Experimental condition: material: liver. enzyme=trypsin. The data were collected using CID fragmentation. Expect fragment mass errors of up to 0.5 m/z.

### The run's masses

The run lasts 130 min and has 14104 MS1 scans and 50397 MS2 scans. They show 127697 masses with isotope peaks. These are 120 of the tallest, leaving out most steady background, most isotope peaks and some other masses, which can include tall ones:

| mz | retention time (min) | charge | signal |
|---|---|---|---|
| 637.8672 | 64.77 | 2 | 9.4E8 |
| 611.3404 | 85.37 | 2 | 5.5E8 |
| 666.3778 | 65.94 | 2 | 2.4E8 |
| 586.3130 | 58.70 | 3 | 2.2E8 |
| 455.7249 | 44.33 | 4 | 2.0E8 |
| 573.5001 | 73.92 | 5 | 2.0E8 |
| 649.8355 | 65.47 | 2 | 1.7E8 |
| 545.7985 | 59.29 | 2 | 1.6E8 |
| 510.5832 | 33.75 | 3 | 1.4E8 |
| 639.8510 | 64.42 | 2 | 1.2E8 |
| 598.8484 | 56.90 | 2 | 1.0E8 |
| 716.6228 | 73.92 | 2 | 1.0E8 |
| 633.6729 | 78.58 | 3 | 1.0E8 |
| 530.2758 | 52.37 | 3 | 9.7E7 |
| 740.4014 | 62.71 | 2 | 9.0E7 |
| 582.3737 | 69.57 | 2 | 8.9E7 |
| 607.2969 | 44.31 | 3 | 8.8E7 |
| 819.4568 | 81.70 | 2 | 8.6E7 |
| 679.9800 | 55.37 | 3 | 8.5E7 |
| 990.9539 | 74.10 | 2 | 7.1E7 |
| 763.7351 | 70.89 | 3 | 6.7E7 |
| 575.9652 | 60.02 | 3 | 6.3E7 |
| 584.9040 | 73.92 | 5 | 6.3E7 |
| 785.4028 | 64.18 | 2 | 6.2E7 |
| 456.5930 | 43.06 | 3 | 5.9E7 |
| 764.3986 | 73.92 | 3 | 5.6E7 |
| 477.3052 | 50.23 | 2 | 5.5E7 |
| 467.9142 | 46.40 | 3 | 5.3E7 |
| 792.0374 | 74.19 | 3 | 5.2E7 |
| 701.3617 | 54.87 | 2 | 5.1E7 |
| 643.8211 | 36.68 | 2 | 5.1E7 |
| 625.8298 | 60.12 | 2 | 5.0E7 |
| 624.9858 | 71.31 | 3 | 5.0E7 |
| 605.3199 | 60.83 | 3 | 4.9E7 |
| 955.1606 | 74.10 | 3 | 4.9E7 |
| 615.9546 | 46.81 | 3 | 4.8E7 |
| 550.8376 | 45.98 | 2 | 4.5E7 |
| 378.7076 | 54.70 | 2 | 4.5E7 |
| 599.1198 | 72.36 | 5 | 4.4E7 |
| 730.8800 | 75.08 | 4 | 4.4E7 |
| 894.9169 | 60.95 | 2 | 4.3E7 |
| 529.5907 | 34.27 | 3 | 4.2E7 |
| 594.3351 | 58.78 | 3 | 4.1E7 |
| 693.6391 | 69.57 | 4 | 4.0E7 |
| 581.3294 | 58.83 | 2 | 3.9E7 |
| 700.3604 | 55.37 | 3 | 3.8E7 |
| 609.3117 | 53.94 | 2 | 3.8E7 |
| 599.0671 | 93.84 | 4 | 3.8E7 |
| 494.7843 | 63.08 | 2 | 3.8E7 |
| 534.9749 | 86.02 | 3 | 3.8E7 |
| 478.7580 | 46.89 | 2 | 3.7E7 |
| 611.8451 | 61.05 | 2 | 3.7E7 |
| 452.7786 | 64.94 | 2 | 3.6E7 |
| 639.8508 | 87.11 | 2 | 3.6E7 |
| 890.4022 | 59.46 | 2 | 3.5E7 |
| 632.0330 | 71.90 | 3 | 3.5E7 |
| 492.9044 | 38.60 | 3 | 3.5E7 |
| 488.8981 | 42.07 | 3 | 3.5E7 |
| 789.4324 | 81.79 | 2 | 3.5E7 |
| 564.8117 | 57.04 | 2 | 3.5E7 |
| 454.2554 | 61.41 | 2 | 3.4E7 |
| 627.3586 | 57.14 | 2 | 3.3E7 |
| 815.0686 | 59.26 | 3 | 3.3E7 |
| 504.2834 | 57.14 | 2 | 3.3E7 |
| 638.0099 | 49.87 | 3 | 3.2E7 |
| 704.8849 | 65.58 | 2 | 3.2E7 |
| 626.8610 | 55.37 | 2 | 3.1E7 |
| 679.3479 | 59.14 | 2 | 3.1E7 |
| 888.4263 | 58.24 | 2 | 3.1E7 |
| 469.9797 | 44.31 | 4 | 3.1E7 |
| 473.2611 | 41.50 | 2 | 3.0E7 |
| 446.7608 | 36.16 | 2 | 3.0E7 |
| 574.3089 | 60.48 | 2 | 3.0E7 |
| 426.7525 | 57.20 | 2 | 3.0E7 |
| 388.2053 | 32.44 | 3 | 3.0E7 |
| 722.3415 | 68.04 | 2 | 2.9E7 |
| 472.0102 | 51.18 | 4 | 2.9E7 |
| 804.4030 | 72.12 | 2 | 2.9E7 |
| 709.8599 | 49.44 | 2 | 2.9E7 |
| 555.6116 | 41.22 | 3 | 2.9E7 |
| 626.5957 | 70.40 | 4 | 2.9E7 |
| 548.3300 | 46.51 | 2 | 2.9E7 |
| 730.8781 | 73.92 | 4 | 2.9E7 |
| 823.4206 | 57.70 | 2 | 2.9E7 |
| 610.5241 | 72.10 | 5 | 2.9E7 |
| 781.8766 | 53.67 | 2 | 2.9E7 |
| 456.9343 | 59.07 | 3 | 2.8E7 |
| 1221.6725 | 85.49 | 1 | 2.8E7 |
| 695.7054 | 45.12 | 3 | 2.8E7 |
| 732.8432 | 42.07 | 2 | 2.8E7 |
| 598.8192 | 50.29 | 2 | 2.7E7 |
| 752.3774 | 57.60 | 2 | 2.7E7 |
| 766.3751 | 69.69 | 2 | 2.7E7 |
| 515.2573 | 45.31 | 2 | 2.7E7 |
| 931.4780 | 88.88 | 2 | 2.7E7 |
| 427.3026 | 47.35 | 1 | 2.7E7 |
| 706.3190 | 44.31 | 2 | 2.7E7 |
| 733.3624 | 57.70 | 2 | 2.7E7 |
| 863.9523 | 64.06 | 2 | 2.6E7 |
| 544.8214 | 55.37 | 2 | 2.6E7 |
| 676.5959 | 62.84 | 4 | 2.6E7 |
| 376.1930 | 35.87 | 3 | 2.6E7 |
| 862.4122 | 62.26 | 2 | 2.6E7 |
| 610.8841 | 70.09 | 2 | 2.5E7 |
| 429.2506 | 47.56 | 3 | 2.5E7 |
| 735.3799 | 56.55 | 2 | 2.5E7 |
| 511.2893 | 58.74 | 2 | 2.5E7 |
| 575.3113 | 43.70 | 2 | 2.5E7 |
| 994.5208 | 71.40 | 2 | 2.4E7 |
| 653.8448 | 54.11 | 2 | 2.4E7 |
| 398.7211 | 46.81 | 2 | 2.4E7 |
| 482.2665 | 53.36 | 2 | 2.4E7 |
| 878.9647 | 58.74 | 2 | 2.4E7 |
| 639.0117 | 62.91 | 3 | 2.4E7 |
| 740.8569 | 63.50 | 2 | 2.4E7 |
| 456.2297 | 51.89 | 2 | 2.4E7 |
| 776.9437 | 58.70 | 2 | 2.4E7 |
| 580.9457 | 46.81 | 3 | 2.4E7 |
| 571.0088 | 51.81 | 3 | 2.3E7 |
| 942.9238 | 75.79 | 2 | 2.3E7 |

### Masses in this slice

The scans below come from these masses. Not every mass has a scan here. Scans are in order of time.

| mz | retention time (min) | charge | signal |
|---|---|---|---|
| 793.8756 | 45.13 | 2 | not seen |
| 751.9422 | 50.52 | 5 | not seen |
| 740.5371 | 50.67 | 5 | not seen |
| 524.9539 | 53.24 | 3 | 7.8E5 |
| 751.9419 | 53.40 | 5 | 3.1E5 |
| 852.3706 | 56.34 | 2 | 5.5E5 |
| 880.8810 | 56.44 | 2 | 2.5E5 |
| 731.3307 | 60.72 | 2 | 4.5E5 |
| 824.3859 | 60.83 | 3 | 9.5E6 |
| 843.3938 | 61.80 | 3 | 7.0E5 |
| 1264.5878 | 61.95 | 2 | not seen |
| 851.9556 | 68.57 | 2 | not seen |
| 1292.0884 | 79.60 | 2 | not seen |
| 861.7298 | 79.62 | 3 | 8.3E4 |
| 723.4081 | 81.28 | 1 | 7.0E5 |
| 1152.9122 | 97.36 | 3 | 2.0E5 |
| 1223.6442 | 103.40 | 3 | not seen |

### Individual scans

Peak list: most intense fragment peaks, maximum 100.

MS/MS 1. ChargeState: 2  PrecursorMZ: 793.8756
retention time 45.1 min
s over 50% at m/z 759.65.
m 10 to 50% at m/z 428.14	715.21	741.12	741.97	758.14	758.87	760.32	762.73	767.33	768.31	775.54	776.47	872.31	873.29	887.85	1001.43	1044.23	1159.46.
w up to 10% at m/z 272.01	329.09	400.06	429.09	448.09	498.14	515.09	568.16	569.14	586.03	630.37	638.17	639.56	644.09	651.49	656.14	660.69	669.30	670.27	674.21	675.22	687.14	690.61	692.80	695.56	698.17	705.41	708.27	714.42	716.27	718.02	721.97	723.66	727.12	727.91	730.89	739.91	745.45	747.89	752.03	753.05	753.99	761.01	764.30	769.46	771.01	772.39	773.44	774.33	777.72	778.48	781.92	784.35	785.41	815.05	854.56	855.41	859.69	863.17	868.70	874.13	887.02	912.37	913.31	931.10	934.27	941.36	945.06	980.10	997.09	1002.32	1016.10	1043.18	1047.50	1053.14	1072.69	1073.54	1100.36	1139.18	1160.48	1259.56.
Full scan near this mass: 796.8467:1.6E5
Candidates, best first:
#1 [+57.0215]-VDGVSAEPTPESWR (prob. 70%)
Ion assignments:
448.09  y3
674.21  y5
872.31  y7
1001.43  y8
1159.46  y10
272.01  b2
329.09  b3
428.14  b4
515.09  b5
715.21  b7
913.31  b9
568.16  b6-18
400.06  a4
429.09  b4 iso1
675.22  y5 iso1
716.27  b7 iso1
873.29  y7 iso1
1002.32  y8 iso1
1160.48  y10 iso1

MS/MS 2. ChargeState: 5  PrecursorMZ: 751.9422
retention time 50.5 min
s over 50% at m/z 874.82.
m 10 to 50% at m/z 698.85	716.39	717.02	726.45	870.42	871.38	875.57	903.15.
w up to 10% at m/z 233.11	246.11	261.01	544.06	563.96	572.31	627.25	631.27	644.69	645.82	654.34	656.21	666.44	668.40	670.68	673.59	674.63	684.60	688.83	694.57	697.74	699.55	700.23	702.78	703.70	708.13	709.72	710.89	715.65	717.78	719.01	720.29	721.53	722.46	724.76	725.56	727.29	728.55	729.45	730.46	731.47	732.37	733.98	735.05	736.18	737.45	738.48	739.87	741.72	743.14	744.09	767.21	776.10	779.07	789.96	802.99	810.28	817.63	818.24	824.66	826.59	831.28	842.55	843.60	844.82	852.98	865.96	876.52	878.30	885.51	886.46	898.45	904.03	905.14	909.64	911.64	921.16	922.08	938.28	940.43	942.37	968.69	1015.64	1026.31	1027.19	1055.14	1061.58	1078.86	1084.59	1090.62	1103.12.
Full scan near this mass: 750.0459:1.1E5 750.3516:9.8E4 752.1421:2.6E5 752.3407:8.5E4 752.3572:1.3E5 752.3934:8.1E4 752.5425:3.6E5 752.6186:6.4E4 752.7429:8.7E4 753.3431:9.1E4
Candidates, best first:
#1 FLEEHPGGEEVLREQAGGDATENFED[+57.0215]VGHSTDAR (prob. 30%)
#2 FLEEHPGGEEVLREQAGGDATENFE[+57.0215]DVGHSTDAR (prob. 25%)
#3 FLEEHPGGEEVLREQAGGDATENFEDVGH[+57.0215]STDAR (prob. 10%)
Localization is not certain.
Ion assignments (first sequence):
246.11  y2
842.55  y8
702.78  y12^2+
656.21  b5
810.28  b7
726.45  y7-17
727.29  y7-17 iso1
843.60  y8 iso1

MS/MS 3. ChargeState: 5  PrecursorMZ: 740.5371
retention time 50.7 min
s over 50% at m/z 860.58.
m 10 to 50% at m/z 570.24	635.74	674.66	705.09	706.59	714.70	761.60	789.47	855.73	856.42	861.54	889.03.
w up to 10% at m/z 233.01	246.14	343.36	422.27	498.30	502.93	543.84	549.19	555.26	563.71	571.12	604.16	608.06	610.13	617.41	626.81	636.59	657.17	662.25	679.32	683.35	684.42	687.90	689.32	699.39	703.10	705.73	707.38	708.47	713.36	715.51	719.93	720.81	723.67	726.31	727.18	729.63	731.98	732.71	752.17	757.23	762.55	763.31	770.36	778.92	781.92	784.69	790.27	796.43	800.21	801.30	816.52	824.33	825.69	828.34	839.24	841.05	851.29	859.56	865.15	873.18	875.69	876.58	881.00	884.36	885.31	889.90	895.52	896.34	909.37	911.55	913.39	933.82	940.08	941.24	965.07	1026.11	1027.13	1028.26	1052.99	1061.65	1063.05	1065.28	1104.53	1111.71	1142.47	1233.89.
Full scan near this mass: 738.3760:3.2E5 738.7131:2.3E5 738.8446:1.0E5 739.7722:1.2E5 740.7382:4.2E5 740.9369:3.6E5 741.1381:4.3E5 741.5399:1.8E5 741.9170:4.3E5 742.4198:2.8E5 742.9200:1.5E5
Candidates, best first:
#1 FLEEHPGGEEVLREQAGGDATENFEDVGHSTDAR (prob. 90%)
Ion assignments:
246.14  y2
549.19  y5
674.66  y12^2+
789.47  y14^2+
684.42  b19^3+

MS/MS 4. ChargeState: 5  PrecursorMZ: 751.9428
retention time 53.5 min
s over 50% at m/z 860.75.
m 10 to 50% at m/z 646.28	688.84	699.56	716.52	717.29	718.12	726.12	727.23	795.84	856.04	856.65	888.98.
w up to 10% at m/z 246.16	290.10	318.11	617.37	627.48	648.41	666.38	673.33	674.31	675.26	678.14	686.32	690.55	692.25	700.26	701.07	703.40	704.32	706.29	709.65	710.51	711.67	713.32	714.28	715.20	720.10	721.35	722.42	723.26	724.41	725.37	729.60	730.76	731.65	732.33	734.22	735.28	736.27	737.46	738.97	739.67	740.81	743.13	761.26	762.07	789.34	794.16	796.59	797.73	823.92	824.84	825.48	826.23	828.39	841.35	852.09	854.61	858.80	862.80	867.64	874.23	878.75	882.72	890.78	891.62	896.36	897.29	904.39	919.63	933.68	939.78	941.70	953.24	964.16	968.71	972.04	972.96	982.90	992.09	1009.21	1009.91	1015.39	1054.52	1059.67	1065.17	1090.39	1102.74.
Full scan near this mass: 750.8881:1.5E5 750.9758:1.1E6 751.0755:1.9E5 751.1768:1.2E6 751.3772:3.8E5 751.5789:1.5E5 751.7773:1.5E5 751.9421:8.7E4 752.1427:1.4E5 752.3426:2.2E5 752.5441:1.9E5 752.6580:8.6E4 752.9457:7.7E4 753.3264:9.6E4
Candidates, best first:
#1 [+57.0215]-FLEEHPGGEEVLREQAGGDATENFEDVGHSTDAR (prob. 55%)
#2 FLEEH[+57.0215]PGGEEVLREQAGGDATENFEDVGHSTDAR (prob. 5%)
Localization is not certain.
Ion assignments (first sequence):
246.16  y2
686.32  y6
882.72  y16^2+
318.11  b2
713.32  b5
646.28  b17^3+
727.23  b20^3+
290.10  a2

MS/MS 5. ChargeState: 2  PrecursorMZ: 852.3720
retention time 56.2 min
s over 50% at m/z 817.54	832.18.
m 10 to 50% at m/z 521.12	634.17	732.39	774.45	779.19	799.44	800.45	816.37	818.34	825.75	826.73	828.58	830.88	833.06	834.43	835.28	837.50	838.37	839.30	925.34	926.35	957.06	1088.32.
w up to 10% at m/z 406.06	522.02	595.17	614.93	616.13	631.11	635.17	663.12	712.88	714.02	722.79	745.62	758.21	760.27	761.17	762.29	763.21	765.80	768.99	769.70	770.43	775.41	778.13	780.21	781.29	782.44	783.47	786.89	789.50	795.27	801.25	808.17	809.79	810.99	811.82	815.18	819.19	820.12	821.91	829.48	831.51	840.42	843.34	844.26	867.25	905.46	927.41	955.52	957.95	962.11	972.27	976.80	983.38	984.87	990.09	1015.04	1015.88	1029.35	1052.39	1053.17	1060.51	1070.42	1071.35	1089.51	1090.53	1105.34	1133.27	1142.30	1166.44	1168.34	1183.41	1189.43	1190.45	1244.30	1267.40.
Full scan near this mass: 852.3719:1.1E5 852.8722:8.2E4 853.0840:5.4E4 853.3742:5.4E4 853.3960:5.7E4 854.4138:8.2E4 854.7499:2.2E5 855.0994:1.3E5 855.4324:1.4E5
Candidates, best first:
#1 GVNEDTYSGFLDC[+57.0215]AR (prob. 99%)
Ion assignments:
406.06  y3
521.12  y4
634.17  y5
781.29  y6
838.37  y7
925.34  y8
1088.32  y9
1189.43  y10
774.45  y13^2+
616.13  b6
779.19  b7
1183.41  b11
761.17  b7-18
762.29  b7-17
1052.39  b10-18
1166.44  b11-17
522.02  y4 iso1
635.17  y5 iso1
780.21  b7 iso1
1089.51  y9 iso1
1190.45  y10 iso1

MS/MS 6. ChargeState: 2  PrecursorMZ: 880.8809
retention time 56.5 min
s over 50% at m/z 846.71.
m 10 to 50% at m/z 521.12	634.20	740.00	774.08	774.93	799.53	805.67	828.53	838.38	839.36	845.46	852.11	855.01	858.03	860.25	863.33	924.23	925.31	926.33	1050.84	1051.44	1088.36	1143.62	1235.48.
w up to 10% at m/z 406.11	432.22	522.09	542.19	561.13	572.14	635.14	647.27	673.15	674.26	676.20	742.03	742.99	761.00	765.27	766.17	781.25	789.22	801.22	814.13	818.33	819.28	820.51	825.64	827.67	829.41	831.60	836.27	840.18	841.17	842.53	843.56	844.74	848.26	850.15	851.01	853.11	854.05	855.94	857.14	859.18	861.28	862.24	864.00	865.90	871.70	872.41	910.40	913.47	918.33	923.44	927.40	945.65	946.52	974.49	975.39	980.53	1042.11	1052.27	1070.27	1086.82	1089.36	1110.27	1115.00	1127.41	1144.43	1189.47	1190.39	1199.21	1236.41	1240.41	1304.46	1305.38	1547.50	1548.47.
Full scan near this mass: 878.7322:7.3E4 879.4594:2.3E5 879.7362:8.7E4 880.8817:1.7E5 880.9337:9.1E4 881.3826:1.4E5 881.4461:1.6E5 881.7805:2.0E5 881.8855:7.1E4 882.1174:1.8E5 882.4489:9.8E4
Compared with scan 5, this peptide measures about 57.02 Da heavier. Shared peaks include that scan's y3, y4, y5, y6, y7, y8, y9 and y10. Moved by the same mass: that scan's b6 to 673.15, b7 to 836.27, b11 to 1240.41.
Candidates, best first:
#1 [+57.0215]-GVNEDTYSGFLDC[+57.0215]AR (prob. 70%)
Ion assignments:
406.11  y3
521.12  y4
634.20  y5
781.25  y6
838.38  y7
925.31  y8
1088.36  y9
1189.47  y10
1304.46  y11
1547.50  y13
572.14  b5
673.15  b6
836.27  b7
923.44  b8
1127.41  b10
1240.41  b11
818.33  b7-18
1110.27  b10-17
522.09  y4 iso1
635.14  y5 iso1
926.33  y8 iso1
1089.36  y9 iso1
1190.39  y10 iso1
1305.38  y11 iso1
1548.47  y13 iso1

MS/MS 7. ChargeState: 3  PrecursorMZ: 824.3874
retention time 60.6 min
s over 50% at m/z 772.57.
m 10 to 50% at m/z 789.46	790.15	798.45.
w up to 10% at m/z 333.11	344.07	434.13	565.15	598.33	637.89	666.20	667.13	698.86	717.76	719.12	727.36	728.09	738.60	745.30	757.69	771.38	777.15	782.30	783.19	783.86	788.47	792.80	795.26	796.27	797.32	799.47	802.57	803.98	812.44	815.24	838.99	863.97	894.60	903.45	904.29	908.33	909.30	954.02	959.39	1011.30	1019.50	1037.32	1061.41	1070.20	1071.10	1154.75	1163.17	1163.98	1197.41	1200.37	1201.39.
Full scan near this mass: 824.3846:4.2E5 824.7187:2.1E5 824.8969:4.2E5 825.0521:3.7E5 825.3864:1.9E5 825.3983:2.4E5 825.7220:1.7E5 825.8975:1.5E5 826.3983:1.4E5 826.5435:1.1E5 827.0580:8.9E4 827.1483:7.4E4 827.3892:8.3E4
Candidates, best first:
#1 VVRNEFTLGEEC[+57.0215]ELETMTGEK (prob. 99%)
Ion assignments:
666.20  y6
795.26  y7
782.30  b13^2+
838.99  b14^2+
903.45  b15^2+
954.02  b16^2+
1070.20  b18^2+
1163.17  b20^2+
667.13  y6 iso1
796.27  y7 iso1

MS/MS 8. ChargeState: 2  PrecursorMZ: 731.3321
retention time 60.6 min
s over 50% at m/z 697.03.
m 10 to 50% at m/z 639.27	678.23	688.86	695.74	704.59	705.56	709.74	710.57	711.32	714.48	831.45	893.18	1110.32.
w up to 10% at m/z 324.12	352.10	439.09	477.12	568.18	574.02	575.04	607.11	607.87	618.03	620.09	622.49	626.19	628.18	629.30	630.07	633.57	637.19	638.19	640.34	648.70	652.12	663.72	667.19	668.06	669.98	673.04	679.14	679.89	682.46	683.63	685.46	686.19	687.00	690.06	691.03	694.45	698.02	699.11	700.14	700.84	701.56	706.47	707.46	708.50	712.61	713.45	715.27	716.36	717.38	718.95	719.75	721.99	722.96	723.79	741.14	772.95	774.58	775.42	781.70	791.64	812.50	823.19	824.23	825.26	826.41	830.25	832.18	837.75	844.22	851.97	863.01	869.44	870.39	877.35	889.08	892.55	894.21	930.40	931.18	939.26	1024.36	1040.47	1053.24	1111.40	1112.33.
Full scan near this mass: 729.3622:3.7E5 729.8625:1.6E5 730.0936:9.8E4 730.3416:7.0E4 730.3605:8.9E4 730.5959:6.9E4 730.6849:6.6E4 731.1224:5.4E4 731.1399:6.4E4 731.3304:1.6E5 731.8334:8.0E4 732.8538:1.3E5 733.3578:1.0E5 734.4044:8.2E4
Candidates, best first:
#1 [+57.0215]-FFGNNWAETYR (prob. 40%)
Ion assignments:
439.09  y3
568.18  y4
639.27  y5
825.26  y6
939.26  y7
1110.32  y9
352.10  b2
637.19  b5
823.19  b6
877.35  b7-17
324.12  a2
640.34  y5 iso1
826.41  y6 iso1
1111.40  y9 iso1

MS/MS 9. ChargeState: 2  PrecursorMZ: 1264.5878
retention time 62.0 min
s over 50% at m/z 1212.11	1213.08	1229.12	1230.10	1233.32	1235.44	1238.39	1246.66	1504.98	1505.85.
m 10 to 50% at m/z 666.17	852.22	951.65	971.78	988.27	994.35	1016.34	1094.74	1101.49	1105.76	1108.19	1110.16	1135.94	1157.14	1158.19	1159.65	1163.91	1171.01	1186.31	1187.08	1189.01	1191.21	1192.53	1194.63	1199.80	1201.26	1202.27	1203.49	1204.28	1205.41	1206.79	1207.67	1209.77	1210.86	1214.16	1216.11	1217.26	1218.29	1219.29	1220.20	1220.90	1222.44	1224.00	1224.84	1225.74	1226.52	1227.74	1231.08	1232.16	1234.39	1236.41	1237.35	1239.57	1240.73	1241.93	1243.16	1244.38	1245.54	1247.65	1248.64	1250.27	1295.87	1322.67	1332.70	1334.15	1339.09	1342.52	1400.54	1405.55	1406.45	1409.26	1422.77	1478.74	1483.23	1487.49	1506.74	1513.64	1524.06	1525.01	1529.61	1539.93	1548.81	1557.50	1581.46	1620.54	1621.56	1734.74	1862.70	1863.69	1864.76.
Candidates, best first: no reliable match

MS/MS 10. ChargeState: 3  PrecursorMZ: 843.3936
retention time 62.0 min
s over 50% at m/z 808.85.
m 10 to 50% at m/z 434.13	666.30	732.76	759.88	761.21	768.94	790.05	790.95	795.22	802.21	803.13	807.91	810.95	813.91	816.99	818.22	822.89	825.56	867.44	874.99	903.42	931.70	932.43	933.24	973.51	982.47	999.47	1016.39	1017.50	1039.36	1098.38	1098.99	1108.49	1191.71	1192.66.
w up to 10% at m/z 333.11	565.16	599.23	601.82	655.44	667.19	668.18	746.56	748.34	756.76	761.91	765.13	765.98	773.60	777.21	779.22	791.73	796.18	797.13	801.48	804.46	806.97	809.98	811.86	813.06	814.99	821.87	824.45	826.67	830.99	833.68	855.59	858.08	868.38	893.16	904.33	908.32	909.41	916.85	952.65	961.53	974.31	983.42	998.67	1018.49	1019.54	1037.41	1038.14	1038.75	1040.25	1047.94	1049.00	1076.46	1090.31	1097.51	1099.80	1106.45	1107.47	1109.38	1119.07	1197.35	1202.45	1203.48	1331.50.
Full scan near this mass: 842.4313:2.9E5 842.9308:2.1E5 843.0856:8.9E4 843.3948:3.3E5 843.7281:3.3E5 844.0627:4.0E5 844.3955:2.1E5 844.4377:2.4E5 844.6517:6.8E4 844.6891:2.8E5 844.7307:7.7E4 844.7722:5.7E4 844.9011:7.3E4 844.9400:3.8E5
Against scan 7, this peptide measures about 57.02 Da heavier. Recurring here: scan 7's y7. Shifted by that mass, divided by the ion's charge: that scan's b13^2+ to 810.95, b14^2+ to 867.44, b15^2+ to 931.70, b16^2+ to 982.47, b18^2+ to 1098.38.
Candidates, best first:
#1 [+57.0215]-VVRNEFTLGEEC[+57.0215]ELETMTGEK (prob. 55%)
#2 VVRNE[+57.0215]FTLGEEC[+57.0215]ELETMTGEK (prob. 5%)
Localization is not certain.
Ion assignments (first sequence):
333.11  y3
434.13  y4
565.16  y5
795.22  y7
908.32  y8
1037.41  y9
1197.35  y10
599.23  y10^2+
756.76  y13^2+
802.21  b6
903.42  b7
1016.39  b8
1202.45  b10
601.82  b10^2+
1331.50  b11
810.95  b13^2+
867.44  b14^2+
931.70  b15^2+
982.47  b16^2+
1047.94  b17^2+
1098.38  b18^2+
1191.71  b20^2+
777.21  y7-18
999.47  b8-17
973.51  b16-18^2+
666.30  y6 or b11^2+
803.13  b6 iso1
904.33  b7 iso1
909.41  y8 iso1
1017.50  b8 iso1

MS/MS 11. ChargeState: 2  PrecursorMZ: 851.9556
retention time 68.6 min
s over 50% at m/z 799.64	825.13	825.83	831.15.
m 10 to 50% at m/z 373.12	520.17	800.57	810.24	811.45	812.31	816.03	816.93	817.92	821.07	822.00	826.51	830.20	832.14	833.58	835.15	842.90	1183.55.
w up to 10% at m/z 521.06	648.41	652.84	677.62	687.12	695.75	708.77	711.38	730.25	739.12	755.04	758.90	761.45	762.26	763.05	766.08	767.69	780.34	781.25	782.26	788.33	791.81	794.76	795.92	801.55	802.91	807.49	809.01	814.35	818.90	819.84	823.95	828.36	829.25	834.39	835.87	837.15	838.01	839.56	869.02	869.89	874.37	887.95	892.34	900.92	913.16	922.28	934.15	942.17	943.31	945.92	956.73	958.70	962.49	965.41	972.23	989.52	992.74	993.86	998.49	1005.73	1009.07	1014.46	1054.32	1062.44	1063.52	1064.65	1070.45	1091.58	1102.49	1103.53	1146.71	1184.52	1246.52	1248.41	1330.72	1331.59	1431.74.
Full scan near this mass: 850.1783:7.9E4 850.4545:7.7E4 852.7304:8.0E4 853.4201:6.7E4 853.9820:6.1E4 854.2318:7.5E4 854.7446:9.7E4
Candidates, best first: unassigned

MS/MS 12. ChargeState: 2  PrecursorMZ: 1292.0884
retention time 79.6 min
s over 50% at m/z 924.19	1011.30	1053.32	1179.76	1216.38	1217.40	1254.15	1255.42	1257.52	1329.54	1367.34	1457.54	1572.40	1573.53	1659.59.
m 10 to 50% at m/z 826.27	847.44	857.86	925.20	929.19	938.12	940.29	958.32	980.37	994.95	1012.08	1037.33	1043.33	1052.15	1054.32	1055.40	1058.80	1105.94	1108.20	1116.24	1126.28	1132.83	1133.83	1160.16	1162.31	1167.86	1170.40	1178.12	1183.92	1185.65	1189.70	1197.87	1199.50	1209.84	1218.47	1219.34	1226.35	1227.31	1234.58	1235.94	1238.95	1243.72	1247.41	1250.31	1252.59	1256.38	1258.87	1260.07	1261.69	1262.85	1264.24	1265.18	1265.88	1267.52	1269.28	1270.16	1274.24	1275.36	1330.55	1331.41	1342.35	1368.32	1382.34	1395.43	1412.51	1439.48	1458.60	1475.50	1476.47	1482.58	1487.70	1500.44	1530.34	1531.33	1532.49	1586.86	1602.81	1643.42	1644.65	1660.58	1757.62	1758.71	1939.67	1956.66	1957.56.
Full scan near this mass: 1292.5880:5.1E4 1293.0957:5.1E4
Candidates, best first:
#1 TYREYLNLYLQDSPEAC[+57.0215]DYGL (prob. 99%)
Ion assignments:
924.19  y8
1011.30  y9
1126.28  y10
1254.15  y11
1367.34  y12
1530.34  y13
1643.42  y14
1757.62  y15
826.27  b6
940.29  b7
1053.32  b8
1216.38  b9
1329.54  b10
1457.54  b11
1659.59  b13
1956.66  b16
1108.20  y10-18
1439.48  b11-18
1939.67  b16-17
925.20  y8 iso1
1054.32  b8 iso1
1217.40  b9 iso1
1330.55  b10 iso1
1368.32  y12 iso1
1458.60  b11 iso1
1531.33  y13 iso1
1660.58  b13 iso1
1758.71  y15 iso1
1957.56  b16 iso1

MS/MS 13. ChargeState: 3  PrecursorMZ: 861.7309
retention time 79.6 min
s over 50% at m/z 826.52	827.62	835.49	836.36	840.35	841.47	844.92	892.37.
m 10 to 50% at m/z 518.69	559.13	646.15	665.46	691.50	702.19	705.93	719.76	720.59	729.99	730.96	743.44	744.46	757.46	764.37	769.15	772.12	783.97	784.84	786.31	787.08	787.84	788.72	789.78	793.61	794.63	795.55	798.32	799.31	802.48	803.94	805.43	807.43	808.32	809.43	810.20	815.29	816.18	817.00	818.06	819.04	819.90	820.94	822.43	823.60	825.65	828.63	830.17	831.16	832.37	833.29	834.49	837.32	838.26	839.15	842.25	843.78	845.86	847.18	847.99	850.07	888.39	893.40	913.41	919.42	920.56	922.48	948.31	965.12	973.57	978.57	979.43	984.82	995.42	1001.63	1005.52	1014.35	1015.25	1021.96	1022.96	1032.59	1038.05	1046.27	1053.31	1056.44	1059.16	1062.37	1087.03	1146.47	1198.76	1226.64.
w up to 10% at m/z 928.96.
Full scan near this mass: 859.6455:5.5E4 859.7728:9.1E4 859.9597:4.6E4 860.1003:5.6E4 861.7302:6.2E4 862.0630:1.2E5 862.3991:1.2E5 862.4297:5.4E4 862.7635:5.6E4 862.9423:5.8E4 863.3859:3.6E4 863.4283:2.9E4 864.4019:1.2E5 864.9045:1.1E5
Candidates, best first:
#1 TYREYLNLYLQDSPEAC[+57.0215]DYGL (prob. 90%)
Ion assignments:
826.52  b6
665.46  b10^2+
979.43  b16^2+
1059.16  b17^2+
1226.64  b20^2+
922.48  b7-18

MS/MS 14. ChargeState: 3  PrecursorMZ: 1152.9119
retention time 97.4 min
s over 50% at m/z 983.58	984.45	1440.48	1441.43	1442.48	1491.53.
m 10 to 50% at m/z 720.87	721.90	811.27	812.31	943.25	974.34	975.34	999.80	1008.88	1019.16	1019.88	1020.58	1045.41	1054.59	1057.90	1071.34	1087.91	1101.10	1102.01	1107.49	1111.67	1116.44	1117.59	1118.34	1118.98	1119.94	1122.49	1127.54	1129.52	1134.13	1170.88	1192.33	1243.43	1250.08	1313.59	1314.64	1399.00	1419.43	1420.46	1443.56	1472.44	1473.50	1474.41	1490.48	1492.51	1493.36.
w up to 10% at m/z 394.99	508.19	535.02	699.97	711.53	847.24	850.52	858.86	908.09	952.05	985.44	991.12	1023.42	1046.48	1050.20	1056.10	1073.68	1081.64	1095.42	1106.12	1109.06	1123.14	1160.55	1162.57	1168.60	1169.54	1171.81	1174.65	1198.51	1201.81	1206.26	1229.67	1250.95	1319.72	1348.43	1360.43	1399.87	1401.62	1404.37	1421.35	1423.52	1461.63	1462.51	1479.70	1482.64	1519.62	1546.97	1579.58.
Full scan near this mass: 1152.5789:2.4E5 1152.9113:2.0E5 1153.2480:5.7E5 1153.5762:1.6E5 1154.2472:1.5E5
Candidates, best first:
#1 LSVPTYGLQC[+57.0215]TQAAPLDSIPNLAAYYIDC[+57.0215]IK with an M+1 precursor (prob. 80%)
#2 LSVPTYGLQC[+57.0215]TQ[+0.9840]AAPLDSIPNLAAYYIDC[+57.0215]IK (prob. 5%)
Deamidation and a 13C precursor both add about 1 Da.
Ion assignments (first sequence):
535.02  y4
811.27  y6
974.34  y7
1045.41  y8
1116.44  y9
1440.48  y12
720.87  y12^2+
983.58  y17^2+
1019.16  y18^2+
1054.59  y19^2+
1118.98  y20^2+
1479.70  y26^2+
1348.43  b12
1490.48  b14
952.05  b18^2+
1008.88  b19^2+
1206.26  b23^2+
1423.52  y12-17
1401.62  b13-18
812.31  y6 iso1
1046.48  y8 iso1
1441.43  y12 iso1

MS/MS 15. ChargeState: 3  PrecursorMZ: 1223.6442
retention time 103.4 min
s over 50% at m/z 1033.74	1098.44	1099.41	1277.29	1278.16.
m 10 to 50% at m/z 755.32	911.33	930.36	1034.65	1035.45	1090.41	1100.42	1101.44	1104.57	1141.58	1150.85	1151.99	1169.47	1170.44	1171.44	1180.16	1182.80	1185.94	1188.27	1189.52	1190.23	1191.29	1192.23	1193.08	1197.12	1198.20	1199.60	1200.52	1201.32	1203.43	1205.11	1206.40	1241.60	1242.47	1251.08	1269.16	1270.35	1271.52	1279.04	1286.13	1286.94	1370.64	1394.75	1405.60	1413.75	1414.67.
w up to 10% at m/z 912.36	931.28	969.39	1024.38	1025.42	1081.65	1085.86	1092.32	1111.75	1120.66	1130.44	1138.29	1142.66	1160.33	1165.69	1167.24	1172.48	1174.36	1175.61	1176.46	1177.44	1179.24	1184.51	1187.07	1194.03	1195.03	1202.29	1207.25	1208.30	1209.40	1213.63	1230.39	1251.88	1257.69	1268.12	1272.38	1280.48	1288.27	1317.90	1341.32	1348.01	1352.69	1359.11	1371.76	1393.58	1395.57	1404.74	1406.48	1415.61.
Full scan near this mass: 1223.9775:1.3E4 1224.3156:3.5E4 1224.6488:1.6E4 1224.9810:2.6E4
Candidates, best first:
#1 [+57.0215]-SLRELVGVLQQLGFDISEEEVTAPAPATC[+57.0215]QILK (prob. 30%)
Ion assignments:
930.36  y8
1098.44  y10
1169.47  y11
755.32  b6
1150.85  b20^2+
1200.52  b21^2+
1286.13  b23^2+
1352.69  y13-17
1277.29  b23-18^2+
931.28  y8 iso1
1099.41  y10 iso1
1170.44  y11 iso1

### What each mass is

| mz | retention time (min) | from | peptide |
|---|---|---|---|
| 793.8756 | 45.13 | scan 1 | [+57.0215]-VDGVSAEPTPESWR (uncertain) |
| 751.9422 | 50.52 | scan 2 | FLEEHPGGEEVLREQAGGDATENFED[+57.0215]VGHSTDAR (only a guess) |
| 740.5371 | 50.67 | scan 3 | FLEEHPGGEEVLREQAGGDATENFEDVGHSTDAR |
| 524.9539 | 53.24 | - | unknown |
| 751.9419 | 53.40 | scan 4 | [+57.0215]-FLEEHPGGEEVLREQAGGDATENFEDVGHSTDAR (uncertain) |
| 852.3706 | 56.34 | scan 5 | GVNEDTYSGFLDC[+57.0215]AR |
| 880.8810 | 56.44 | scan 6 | [+57.0215]-GVNEDTYSGFLDC[+57.0215]AR (uncertain) |
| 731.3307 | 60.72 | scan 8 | [+57.0215]-FFGNNWAETYR (only a guess) |
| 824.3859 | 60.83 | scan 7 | VVRNEFTLGEEC[+57.0215]ELETMTGEK |
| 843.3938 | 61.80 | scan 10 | [+57.0215]-VVRNEFTLGEEC[+57.0215]ELETMTGEK (uncertain) |
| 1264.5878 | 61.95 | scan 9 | unknown |
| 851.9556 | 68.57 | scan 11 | unknown |
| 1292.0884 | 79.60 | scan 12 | TYREYLNLYLQDSPEAC[+57.0215]DYGL |
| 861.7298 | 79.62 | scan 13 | TYREYLNLYLQDSPEAC[+57.0215]DYGL |
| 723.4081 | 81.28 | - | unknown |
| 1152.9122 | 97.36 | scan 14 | LSVPTYGLQC[+57.0215]TQAAPLDSIPNLAAYYIDC[+57.0215]IK with an M+1 precursor (uncertain) |
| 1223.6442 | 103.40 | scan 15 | [+57.0215]-SLRELVGVLQQLGFDISEEEVTAPAPATC[+57.0215]QILK (only a guess) |